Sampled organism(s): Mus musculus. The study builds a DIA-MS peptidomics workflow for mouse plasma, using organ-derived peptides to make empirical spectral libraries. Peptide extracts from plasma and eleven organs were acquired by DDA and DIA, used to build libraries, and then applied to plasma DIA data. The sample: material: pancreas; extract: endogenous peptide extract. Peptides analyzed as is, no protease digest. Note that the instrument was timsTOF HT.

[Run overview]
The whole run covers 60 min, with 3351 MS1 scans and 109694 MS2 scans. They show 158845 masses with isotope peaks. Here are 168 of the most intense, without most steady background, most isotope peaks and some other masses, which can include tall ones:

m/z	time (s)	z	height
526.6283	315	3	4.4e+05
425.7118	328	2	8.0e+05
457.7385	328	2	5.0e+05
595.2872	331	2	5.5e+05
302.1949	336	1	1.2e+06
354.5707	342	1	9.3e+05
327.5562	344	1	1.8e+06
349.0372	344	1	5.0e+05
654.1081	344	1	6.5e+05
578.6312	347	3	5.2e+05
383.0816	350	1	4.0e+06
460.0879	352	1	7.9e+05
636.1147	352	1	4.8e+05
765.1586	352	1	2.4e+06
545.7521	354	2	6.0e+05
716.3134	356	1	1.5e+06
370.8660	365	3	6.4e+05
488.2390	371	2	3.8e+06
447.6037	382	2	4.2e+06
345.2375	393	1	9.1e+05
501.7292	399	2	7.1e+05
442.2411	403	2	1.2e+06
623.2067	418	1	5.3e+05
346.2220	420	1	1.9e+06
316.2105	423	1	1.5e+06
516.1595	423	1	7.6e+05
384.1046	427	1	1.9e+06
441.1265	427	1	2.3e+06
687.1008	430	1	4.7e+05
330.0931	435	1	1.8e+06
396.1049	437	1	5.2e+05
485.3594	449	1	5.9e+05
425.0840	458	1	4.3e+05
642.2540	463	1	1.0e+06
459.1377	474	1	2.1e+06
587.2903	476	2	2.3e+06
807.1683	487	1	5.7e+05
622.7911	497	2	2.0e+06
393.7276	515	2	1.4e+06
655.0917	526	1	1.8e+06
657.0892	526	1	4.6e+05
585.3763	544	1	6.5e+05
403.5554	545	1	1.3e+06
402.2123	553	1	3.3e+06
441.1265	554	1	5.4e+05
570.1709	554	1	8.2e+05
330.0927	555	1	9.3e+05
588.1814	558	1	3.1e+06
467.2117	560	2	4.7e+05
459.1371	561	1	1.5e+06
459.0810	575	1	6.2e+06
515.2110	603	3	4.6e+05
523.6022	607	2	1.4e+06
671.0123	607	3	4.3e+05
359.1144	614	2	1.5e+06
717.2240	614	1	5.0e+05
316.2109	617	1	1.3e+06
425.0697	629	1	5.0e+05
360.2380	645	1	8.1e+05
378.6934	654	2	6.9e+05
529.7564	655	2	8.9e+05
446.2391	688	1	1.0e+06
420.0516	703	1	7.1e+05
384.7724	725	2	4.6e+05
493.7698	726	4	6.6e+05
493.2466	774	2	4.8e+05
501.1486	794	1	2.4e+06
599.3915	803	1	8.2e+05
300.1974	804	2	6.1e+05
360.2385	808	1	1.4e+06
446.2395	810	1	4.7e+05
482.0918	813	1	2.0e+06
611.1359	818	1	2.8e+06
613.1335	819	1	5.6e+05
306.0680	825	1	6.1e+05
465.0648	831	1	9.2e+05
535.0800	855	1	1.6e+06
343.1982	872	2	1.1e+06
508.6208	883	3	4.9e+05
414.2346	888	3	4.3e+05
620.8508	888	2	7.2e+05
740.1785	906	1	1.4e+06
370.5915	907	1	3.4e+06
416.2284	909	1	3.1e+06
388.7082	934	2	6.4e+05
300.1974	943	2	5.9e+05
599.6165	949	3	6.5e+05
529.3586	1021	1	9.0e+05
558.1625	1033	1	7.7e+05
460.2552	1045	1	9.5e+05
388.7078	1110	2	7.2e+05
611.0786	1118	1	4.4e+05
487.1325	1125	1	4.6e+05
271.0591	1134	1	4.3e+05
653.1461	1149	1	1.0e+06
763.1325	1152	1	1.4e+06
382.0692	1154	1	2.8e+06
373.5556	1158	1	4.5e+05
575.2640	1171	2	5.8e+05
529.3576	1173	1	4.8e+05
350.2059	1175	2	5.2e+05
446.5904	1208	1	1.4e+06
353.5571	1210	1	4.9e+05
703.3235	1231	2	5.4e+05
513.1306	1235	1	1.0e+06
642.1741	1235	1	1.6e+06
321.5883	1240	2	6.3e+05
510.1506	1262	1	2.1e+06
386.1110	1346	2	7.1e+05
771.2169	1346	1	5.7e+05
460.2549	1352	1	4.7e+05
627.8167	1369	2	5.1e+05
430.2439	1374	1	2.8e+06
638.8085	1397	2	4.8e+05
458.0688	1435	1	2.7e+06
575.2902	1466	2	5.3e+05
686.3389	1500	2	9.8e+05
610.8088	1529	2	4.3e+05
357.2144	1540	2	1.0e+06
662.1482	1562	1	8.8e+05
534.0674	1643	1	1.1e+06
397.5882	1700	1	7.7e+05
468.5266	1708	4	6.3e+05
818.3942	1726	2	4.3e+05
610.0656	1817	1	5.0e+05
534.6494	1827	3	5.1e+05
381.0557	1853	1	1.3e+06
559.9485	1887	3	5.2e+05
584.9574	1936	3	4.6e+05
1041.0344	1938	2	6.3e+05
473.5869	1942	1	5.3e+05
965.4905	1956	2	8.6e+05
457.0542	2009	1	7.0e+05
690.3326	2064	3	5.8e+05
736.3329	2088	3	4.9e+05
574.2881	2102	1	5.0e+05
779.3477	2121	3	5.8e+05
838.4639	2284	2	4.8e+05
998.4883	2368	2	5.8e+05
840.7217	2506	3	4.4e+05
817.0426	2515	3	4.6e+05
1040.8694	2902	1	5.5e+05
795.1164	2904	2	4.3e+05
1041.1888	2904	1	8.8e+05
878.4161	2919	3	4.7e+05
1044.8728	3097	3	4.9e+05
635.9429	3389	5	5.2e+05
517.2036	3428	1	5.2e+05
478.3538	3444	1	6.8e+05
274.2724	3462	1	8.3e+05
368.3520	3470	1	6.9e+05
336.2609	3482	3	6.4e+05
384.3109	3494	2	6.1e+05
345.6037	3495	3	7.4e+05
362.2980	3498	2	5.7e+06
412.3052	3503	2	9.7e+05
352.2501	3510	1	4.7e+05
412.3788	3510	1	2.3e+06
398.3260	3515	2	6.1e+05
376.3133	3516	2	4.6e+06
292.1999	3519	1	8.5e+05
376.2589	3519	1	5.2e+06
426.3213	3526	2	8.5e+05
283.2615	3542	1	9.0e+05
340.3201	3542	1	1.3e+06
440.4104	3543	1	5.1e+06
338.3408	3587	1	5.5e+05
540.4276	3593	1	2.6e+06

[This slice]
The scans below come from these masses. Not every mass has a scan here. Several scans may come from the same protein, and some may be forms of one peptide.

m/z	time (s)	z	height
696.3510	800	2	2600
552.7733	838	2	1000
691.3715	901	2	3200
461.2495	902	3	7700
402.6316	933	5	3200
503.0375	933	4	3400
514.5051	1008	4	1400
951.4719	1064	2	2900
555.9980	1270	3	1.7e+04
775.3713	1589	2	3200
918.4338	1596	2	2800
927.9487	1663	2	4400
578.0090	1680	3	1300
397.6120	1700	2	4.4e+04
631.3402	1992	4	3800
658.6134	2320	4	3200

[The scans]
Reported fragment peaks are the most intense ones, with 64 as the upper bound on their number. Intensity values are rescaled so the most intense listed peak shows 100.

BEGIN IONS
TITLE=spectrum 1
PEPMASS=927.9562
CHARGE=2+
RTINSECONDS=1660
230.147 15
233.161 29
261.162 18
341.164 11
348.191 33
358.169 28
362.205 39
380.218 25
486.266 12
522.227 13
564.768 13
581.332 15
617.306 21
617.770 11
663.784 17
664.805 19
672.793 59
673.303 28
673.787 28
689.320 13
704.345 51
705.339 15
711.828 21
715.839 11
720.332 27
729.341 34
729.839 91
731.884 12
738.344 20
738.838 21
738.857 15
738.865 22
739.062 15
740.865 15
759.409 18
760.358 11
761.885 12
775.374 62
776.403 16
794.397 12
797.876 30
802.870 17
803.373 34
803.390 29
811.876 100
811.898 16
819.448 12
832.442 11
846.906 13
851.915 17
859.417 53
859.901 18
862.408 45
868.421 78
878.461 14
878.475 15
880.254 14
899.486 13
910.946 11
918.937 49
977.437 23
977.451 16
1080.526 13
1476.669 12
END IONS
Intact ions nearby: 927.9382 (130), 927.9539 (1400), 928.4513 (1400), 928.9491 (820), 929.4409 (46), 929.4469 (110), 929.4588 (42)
Labelled peaks: 380.22: y3, 878.46: y8, 1080.53: y10, 358.17: b4, 486.27: b5, 617.31: b6, 704.35: b7, 775.37: b8, 862.41: b9, 977.44: b10, 738.34: b15++, 811.88: b16++, 868.42: b17++, 362.21: y3-H2O, 672.79: b14-H2O++, 729.34: b15-H2O++, 802.87: b16-H2O++, 803.37: b16-NH3++, 859.42: b17-H2O++, 859.90: b17-NH3++, 918.94: p-H2O++, 230.15: TK internal, 261.16: IF internal, 348.19: SIF internal
Ranked matches:
#1 GAQTKMSASDPNSSIFLT, probability 99%
Protein: Tryptophan--tRNA ligase, cytoplasmic (Wars1, P32921)

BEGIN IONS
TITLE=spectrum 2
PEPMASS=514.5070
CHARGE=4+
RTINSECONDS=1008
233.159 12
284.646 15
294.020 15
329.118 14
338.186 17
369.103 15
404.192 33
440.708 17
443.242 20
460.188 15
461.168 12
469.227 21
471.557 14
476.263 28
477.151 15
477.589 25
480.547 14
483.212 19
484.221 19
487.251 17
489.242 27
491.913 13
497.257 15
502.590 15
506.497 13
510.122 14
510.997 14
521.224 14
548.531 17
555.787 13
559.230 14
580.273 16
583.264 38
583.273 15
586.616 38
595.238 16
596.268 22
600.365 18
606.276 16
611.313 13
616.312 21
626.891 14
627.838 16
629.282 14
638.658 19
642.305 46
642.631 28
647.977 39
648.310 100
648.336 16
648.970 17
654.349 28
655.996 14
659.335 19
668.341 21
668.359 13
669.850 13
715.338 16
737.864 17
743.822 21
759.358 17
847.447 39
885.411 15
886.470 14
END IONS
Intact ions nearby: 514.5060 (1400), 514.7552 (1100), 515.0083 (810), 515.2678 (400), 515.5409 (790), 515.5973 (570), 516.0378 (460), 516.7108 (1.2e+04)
Labelled peaks: 338.19: y2, 469.23: y3, 583.26: y4, 483.21: y8++, 743.82: y12++, 647.98: y15+++, 847.45: b6, 668.34: b11++, 596.27: y10-NH3++, 659.34: b11-H2O++
Ranked matches:
#1 IWLRYDSRSGTHNMYR, probability 99%
Protein: Large ribosomal subunit protein eL20 (Rpl18a, P62717)

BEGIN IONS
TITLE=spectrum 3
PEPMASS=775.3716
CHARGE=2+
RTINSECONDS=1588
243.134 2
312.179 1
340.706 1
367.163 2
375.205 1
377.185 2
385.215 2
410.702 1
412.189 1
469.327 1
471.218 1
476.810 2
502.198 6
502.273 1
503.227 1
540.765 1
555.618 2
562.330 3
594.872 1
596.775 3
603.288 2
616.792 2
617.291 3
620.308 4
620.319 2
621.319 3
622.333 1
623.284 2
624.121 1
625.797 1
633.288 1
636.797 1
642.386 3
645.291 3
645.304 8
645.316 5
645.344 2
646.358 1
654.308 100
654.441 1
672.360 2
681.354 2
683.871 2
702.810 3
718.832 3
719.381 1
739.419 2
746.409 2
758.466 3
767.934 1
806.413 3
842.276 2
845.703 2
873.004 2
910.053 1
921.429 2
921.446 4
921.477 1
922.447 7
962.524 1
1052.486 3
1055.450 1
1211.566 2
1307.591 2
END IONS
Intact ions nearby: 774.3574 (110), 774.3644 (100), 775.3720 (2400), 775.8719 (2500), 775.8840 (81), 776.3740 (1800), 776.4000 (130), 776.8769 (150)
Labelled peaks: 377.19: y4, 620.32: y6, 719.38: y7, 806.41: y8, 921.45: y9, 1052.49: y10, 1307.59: y13, 654.31: y13++, 718.83: y14++, 243.13: b2, 603.29: y6-NH3, 596.78: y12-H2O++, 645.30: y13-H2O++, 502.20: PGTMD internal
Ranked matches:
#1 LEPGTMDSVRSGPFG, probability 99%
Protein: Tubulin beta-5 chain (Tubb5, P99024) (or a close relative)

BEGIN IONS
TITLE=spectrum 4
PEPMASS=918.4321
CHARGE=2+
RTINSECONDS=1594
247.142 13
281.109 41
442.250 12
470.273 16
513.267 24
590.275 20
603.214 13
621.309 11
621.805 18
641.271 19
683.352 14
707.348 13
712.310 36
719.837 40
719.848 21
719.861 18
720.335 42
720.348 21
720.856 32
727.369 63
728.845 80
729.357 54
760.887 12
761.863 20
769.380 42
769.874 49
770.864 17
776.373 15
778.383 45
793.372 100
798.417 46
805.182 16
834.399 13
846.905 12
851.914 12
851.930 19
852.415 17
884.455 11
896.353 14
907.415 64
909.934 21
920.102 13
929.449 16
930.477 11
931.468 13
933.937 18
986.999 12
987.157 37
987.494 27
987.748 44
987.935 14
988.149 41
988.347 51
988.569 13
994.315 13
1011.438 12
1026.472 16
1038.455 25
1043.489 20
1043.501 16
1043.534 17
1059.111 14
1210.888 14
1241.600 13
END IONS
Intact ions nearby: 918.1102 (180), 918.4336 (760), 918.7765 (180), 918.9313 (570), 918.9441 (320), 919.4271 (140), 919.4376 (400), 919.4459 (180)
Labelled peaks: 281.11: y2, 793.37: y7, 907.42: y8, 1038.46: y9, 727.37: b7, 798.42: b8, 929.45: b9, 1043.49: b10, 1241.60: b12, 621.31: b12++, 728.85: b14++, 778.38: b15++, 851.91: b16++, 852.42: y16-NH3++, 1026.47: b10-NH3, 719.84: b14-H2O++, 720.34: b14-NH3++, 769.38: b15-H2O++, 769.87: b15-NH3++, 909.93: p-NH3++, 247.14: VF internal, 470.27: KNQV internal, 513.27: PTNTV internal
Ranked matches:
#1 DAAKNQVAMNPTNTVFD, probability 99%
Protein: Heat shock cognate 71 kDa protein (Hspa8, P63017)

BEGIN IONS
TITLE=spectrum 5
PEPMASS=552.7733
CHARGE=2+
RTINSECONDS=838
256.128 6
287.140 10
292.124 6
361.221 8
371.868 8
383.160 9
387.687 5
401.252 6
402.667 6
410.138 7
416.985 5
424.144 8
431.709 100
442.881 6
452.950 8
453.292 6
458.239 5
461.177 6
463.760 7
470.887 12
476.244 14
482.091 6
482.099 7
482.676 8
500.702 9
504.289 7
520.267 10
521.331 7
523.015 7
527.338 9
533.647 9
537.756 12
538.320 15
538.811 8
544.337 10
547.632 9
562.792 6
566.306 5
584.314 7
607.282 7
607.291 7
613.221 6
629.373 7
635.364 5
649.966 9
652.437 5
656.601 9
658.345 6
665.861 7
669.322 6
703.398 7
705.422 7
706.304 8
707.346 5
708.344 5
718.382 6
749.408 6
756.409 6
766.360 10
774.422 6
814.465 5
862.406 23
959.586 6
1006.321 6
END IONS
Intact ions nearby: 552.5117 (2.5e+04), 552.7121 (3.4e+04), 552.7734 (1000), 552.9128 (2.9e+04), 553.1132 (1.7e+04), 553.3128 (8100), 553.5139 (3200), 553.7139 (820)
Compared with scan 3, this peptide measures about 445.20 Da lighter. Shifted by that mass, divided by the ion's charge: scan 3's y8 to 361.22 (y3 here), y9 to 476.24 (y4 here), y10 to 607.29 (y5 here), y13 to 862.41 (y8 here), y13++ to 431.71 (y8++ here).
Labelled peaks: 361.22: y3, 476.24: y4, 607.29: y5, 708.34: y6, 862.41: y8, 431.71: y8++, 458.24: y4-H2O, 256.13: PGT internal
Ranked matches:
#1 LEPGTMDSVR, probability 99%
Protein: Tubulin beta-5 chain (Tubb5, P99024) (or a close relative)

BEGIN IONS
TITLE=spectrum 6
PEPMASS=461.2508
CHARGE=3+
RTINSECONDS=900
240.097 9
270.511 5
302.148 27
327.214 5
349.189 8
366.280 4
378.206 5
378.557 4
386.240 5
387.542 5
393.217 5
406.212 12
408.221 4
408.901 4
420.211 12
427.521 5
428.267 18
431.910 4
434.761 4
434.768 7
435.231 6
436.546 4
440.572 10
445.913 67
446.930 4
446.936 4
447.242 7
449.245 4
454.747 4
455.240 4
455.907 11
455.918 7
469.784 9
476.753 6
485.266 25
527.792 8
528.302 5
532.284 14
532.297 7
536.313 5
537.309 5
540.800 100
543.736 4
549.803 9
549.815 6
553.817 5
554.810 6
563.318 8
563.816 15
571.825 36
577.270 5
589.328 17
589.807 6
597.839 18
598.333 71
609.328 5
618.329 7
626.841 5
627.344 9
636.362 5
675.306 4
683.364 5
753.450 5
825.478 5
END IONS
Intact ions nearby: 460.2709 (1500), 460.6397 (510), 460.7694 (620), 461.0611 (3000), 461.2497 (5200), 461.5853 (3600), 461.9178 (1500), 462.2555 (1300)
Labelled peaks: 302.15: y2, 428.27: y6++, 536.31: y8++, 571.83: y9++, 240.10: b2, 420.21: b7++, 476.75: b8++, 540.80: b9++, 589.33: b10++, 527.79: y8-NH3++, 563.32: y9-NH3++, 626.84: y10-H2O++, 627.34: y10-NH3++, 532.28: b9-NH3++, 455.24: p-H2O+++
Ranked matches:
#1 (-17.03)-QQASERRLKPW, probability 99%
Protein: Small integral membrane protein 24 (Smim24, Q0VG18)

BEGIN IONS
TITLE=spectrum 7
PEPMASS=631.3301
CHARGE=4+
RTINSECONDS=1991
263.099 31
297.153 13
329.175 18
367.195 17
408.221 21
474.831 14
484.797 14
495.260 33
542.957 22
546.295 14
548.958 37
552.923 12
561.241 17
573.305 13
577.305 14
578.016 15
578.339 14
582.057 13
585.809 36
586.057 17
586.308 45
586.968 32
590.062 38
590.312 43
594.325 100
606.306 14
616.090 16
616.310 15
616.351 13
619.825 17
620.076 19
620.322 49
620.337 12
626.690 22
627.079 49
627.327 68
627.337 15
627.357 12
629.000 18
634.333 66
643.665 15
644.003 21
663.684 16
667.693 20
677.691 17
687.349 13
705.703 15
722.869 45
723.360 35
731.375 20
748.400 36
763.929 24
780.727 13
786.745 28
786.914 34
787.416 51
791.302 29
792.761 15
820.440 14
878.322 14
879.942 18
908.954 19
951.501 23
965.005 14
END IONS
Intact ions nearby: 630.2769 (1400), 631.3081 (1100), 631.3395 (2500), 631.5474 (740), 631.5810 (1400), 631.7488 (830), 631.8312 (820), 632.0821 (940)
Labelled peaks: 408.22: y3, 495.26: y4, 594.33: y5, 578.02: y16+++, 616.35: y17+++, 561.24: b5, 791.30: b7, 878.32: b8, 687.35: b12++, 722.87: b13++, 786.91: b14++, 879.94: b16++, 586.97: b16+++, 965.01: b18++, 643.67: b18+++, 705.70: b20+++, 748.40: b21+++, 263.10: y2-NH3, 577.31: y5-NH3, 627.08: p-NH3++++, 627.33: p-NH3++++ 13C, 644.00: b18+++ 13C, 787.42: b14++ 13C
Ranked matches:
#1 RMGESDDSILRLAKADGIVSKNF, probability 99%
Protein: Small ribosomal subunit protein eS21 (Rps21, Q9CQR2)

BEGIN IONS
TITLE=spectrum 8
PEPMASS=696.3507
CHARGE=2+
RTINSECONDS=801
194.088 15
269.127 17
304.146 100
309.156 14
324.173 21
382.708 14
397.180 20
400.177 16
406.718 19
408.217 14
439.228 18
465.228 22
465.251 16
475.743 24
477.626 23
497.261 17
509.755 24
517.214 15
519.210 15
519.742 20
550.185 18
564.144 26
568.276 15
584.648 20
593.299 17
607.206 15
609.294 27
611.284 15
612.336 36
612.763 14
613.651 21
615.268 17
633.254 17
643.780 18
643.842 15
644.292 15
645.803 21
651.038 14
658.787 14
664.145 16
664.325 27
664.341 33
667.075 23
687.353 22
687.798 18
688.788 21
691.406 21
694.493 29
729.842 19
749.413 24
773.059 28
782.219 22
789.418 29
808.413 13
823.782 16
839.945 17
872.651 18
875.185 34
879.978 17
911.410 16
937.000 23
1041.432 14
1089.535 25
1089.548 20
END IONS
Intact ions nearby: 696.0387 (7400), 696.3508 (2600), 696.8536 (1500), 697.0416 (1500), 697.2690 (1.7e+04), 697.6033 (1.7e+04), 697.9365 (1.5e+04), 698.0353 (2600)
Labelled peaks: 304.15: y3, 465.25: b6, 593.30: b8, 664.34: b9, 687.35: p-H2O++
Ranked matches:
#1 GPAPAAGAAPAGGAAPST, probability 60%
Protein: Large ribosomal subunit protein P1 (Rplp1, P47955), if the peptide is right

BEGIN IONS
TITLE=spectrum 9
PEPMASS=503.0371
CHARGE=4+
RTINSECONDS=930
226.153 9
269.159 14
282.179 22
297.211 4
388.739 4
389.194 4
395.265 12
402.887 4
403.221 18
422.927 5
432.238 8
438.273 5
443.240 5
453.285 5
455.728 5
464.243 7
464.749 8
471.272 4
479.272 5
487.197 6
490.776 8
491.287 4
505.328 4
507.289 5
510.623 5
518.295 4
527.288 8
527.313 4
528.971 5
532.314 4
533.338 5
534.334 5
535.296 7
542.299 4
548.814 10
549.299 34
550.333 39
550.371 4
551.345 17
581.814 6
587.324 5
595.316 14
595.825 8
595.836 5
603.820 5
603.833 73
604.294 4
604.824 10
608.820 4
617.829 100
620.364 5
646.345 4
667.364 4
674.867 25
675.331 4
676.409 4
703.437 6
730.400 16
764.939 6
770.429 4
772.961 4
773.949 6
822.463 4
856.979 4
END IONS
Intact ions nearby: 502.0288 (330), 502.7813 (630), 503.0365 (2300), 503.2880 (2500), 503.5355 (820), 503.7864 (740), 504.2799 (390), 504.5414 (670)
Labelled peaks: 269.16: y2, 453.29: y4, 550.33: y5, 389.19: b3, 464.24: b8++, 549.30: b10++, 617.83: b11++, 730.40: b13++, 487.20: b4-NH3, 455.73: b8-NH3++, 608.82: b11-H2O++, 770.43: b14-NH3++, 282.18: PAL internal, 395.27: PALL internal, 464.75: b8++ 13C
Ranked matches:
#1 MTRDVAPRIGHPKPALLH, probability 90%
Protein: Tryptophan--tRNA ligase, cytoplasmic (Wars1, P32921)

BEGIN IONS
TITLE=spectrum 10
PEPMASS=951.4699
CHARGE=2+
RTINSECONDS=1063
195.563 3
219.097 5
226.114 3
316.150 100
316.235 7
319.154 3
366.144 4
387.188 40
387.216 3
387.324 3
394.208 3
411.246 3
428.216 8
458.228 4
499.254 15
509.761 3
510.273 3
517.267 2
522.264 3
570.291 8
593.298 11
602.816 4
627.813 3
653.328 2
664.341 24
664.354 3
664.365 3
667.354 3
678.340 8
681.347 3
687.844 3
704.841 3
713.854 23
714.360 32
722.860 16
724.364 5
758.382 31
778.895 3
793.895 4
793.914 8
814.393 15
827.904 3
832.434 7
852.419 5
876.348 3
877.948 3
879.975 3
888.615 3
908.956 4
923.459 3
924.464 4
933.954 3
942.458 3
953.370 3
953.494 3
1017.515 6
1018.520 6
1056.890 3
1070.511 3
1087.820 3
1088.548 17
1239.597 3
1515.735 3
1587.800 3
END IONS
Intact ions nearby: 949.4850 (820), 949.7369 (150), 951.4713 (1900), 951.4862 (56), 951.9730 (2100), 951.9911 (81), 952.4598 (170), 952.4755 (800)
Labelled peaks: 219.10: y2, 316.15: y3, 387.19: y4, 458.23: y5, 814.39: y9, 1070.51: y13, 394.21: b5, 522.26: b7, 593.30: b8, 664.34: b9, 832.43: b11, 1017.52: b14, 1088.55: b15, 1515.74: b20, 942.46: p-H2O++, 428.22: PSTAA internal, 499.25: PSTAAA internal, 1018.52: b14 13C
Ranked matches:
#1 GPAPAAGAAPAGGAAPSTAAAPAE, probability 90%
Protein: Large ribosomal subunit protein P1 (Rplp1, P47955)

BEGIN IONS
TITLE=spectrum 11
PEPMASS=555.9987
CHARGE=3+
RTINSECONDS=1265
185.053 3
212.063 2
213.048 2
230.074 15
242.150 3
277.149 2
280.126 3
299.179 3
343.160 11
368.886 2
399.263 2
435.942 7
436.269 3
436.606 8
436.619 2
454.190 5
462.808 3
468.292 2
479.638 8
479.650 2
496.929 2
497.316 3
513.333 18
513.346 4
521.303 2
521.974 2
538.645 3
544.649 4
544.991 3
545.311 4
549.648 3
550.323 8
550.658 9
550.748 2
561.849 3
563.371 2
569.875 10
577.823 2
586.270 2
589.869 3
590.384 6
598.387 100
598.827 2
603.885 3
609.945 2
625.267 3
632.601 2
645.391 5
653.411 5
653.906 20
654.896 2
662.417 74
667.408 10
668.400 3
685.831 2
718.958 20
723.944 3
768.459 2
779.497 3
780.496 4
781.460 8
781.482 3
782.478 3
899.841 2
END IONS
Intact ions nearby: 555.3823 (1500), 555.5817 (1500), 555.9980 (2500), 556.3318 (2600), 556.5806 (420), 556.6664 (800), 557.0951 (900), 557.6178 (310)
Labelled peaks: 462.81: y8++, 513.33: y9++, 569.88: y10++, 598.39: y11++, 662.42: y12++, 718.96: y13++, 479.64: y13+++, 230.07: b2, 343.16: b3, 779.50: y7-NH3, 589.87: y11-NH3++, 653.41: y12-H2O++, 653.91: y12-NH3++, 213.05: b2-NH3, 454.19: b4-NH3, 550.32: p-NH3+++, 242.15: IQ internal, 550.66: p-NH3+++ 13C
Ranked matches:
#1 DNIQGITKPAIRRLA, probability 90%
Protein: Histone H4 (H4c1, P62806)

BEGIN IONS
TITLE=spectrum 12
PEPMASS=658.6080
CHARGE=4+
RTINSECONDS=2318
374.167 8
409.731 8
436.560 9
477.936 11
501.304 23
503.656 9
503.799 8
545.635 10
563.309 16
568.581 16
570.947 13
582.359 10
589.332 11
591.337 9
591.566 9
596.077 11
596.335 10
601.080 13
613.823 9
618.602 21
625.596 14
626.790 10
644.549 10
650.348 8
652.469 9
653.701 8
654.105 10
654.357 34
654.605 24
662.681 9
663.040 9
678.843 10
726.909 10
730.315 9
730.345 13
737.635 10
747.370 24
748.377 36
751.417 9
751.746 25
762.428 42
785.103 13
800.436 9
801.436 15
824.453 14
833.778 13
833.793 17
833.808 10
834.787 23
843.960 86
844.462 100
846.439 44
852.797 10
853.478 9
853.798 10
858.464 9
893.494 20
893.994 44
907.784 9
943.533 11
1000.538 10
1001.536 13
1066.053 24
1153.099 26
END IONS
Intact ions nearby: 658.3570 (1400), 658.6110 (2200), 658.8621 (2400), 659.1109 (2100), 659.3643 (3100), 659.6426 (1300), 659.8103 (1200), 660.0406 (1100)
Labelled peaks: 726.91: y13++, 762.43: y14++, 843.96: y15++, 893.49: y16++, 1000.54: y18++, 1066.05: y19++, 801.44: y22+++, 501.30: b5, 747.37: b7, 846.44: b8, 833.79: b22+++, 852.80: b23+++, 730.35: b7-NH3, 844.46: b15-NH3++, 654.11: p-H2O++++, 654.36: p-NH3++++, 654.61: p-NH3++++ 13C
Ranked matches:
#1 KTVTAMDVVYALKRQGRTLYGFGG, probability 90%
Protein: Histone H4 (H4c1, P62806)

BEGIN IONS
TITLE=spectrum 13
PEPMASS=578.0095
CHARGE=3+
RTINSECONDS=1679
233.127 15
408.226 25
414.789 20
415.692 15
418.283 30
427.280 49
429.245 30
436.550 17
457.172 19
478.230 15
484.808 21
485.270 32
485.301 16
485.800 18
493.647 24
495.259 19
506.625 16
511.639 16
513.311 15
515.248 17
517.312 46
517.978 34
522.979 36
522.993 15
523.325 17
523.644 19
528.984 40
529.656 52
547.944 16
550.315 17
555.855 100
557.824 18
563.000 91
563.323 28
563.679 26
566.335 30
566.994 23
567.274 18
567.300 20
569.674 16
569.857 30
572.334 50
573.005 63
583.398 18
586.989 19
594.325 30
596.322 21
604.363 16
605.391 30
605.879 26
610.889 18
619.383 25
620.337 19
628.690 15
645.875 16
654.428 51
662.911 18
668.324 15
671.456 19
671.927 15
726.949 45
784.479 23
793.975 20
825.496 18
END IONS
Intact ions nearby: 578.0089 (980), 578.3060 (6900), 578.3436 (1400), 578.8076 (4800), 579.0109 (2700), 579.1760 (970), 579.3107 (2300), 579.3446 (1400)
Compared with scan 7, the neutral mass is about 790.28 Da lighter. The peaks in common include that scan's y3, y4 and y5. Moved by the same mass, divided by the ion's charge: that scan's b18++ to 569.86 (b11++ here).
Labelled peaks: 408.23: y3, 495.26: y4, 594.33: y5, 583.40: b5, 654.43: b6, 427.28: b8++, 513.31: b10++, 569.86: b11++, 619.38: b12++, 662.91: b13++, 726.95: b14++, 478.23: y4-NH3, 418.28: b8-H2O++, 572.33: p-NH3+++, 429.25: VSKN internal
Ranked matches:
#1 SILRLAKADGIVSKNF, probability 99%
Protein: Small ribosomal subunit protein eS21 (Rps21, Q9CQR2)

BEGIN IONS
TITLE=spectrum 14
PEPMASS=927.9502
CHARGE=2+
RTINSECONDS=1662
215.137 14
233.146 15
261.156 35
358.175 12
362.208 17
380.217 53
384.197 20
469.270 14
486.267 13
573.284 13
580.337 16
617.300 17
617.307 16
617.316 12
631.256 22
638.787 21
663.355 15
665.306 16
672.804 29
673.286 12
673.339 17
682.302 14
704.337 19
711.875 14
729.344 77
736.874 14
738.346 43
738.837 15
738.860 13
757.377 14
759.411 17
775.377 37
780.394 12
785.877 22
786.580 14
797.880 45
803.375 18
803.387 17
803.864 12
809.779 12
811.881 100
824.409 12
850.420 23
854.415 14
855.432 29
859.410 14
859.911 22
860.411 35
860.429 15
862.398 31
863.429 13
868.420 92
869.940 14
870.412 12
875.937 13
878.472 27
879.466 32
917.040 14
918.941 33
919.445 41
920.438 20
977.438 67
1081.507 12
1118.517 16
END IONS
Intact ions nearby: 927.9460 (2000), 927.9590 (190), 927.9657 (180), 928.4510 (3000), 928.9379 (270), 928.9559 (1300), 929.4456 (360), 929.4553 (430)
Same precursor as scan 1 and at about the same time. Shared peaks include scan 1's b8, b9, b10, b15++, b16++, b17++, y3 and y8.
Labelled peaks: 233.15: y2, 380.22: y3, 580.34: y5, 878.47: y8, 358.18: b4, 486.27: b5, 617.31: b6, 704.34: b7, 775.38: b8, 862.40: b9, 977.44: b10, 738.35: b15++, 811.88: b16++, 868.42: b17++, 215.14: y2-H2O, 362.21: y3-H2O, 757.38: b8-H2O, 672.80: b14-H2O++, 673.29: b14-NH3++, 729.34: b15-H2O++, 803.38: b16-NH3++, 859.41: b17-H2O++, 859.91: b17-NH3++, 918.94: p-H2O++, 919.45: p-NH3++, 860.41: b17-NH3++ 13C
Ranked matches:
#1 GAQTKMSASDPNSSIFLT, probability 99%
Protein: Tryptophan--tRNA ligase, cytoplasmic (Wars1, P32921)

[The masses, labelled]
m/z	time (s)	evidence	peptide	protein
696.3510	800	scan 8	GPAPAAGAAPAGGAAPST (uncertain)	Rplp1, if the peptide is right
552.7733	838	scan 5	LEPGTMDSVR	Tubb5 (or a close relative)
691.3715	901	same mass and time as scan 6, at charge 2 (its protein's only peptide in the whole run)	(-17.03)-QQASERRLKPW	Smim24 (rests on one peptide)
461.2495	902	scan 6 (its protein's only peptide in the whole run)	(-17.03)-QQASERRLKPW	Smim24 (rests on one peptide)
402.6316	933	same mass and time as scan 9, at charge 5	MTRDVAPRIGHPKPALLH	Wars1
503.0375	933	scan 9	MTRDVAPRIGHPKPALLH	Wars1
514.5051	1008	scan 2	IWLRYDSRSGTHNMYR	Rpl18a
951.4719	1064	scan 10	GPAPAAGAAPAGGAAPSTAAAPAE	Rplp1
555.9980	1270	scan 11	DNIQGITKPAIRRLA	H4c1
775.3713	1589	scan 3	LEPGTMDSVRSGPFG	Tubb5 (or a close relative)
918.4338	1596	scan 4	DAAKNQVAMNPTNTVFD	Hspa8
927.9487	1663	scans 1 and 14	GAQTKMSASDPNSSIFLT	Wars1
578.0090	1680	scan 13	SILRLAKADGIVSKNF	Rps21
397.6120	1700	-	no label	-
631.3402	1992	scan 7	RMGESDDSILRLAKADGIVSKNF	Rps21
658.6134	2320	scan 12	KTVTAMDVVYALKRQGRTLYGFGG	H4c1

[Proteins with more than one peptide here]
- Scans 1, 9 and 14: 2 peptides of Tryptophan--tRNA ligase, cytoplasmic (Wars1, P32921). These scans cover residues 323-340 and 349-366 of its 481 residues.
- Scans 3 and 5: 2 peptides of Tubulin beta-5 chain (Tubb5, P99024). These scans cover residues 68-82 of its 444 residues. Each could also come from a close relative.
- Scans 7 and 13: 2 peptides of Small ribosomal subunit protein eS21 (Rps21, Q9CQR2). These scans cover residues 61-83 of its 83 residues.
- Scans 11 and 12: 2 peptides of Histone H4 (H4c1, P62806). These scans cover residues 25-39 and 80-103 of its 103 residues.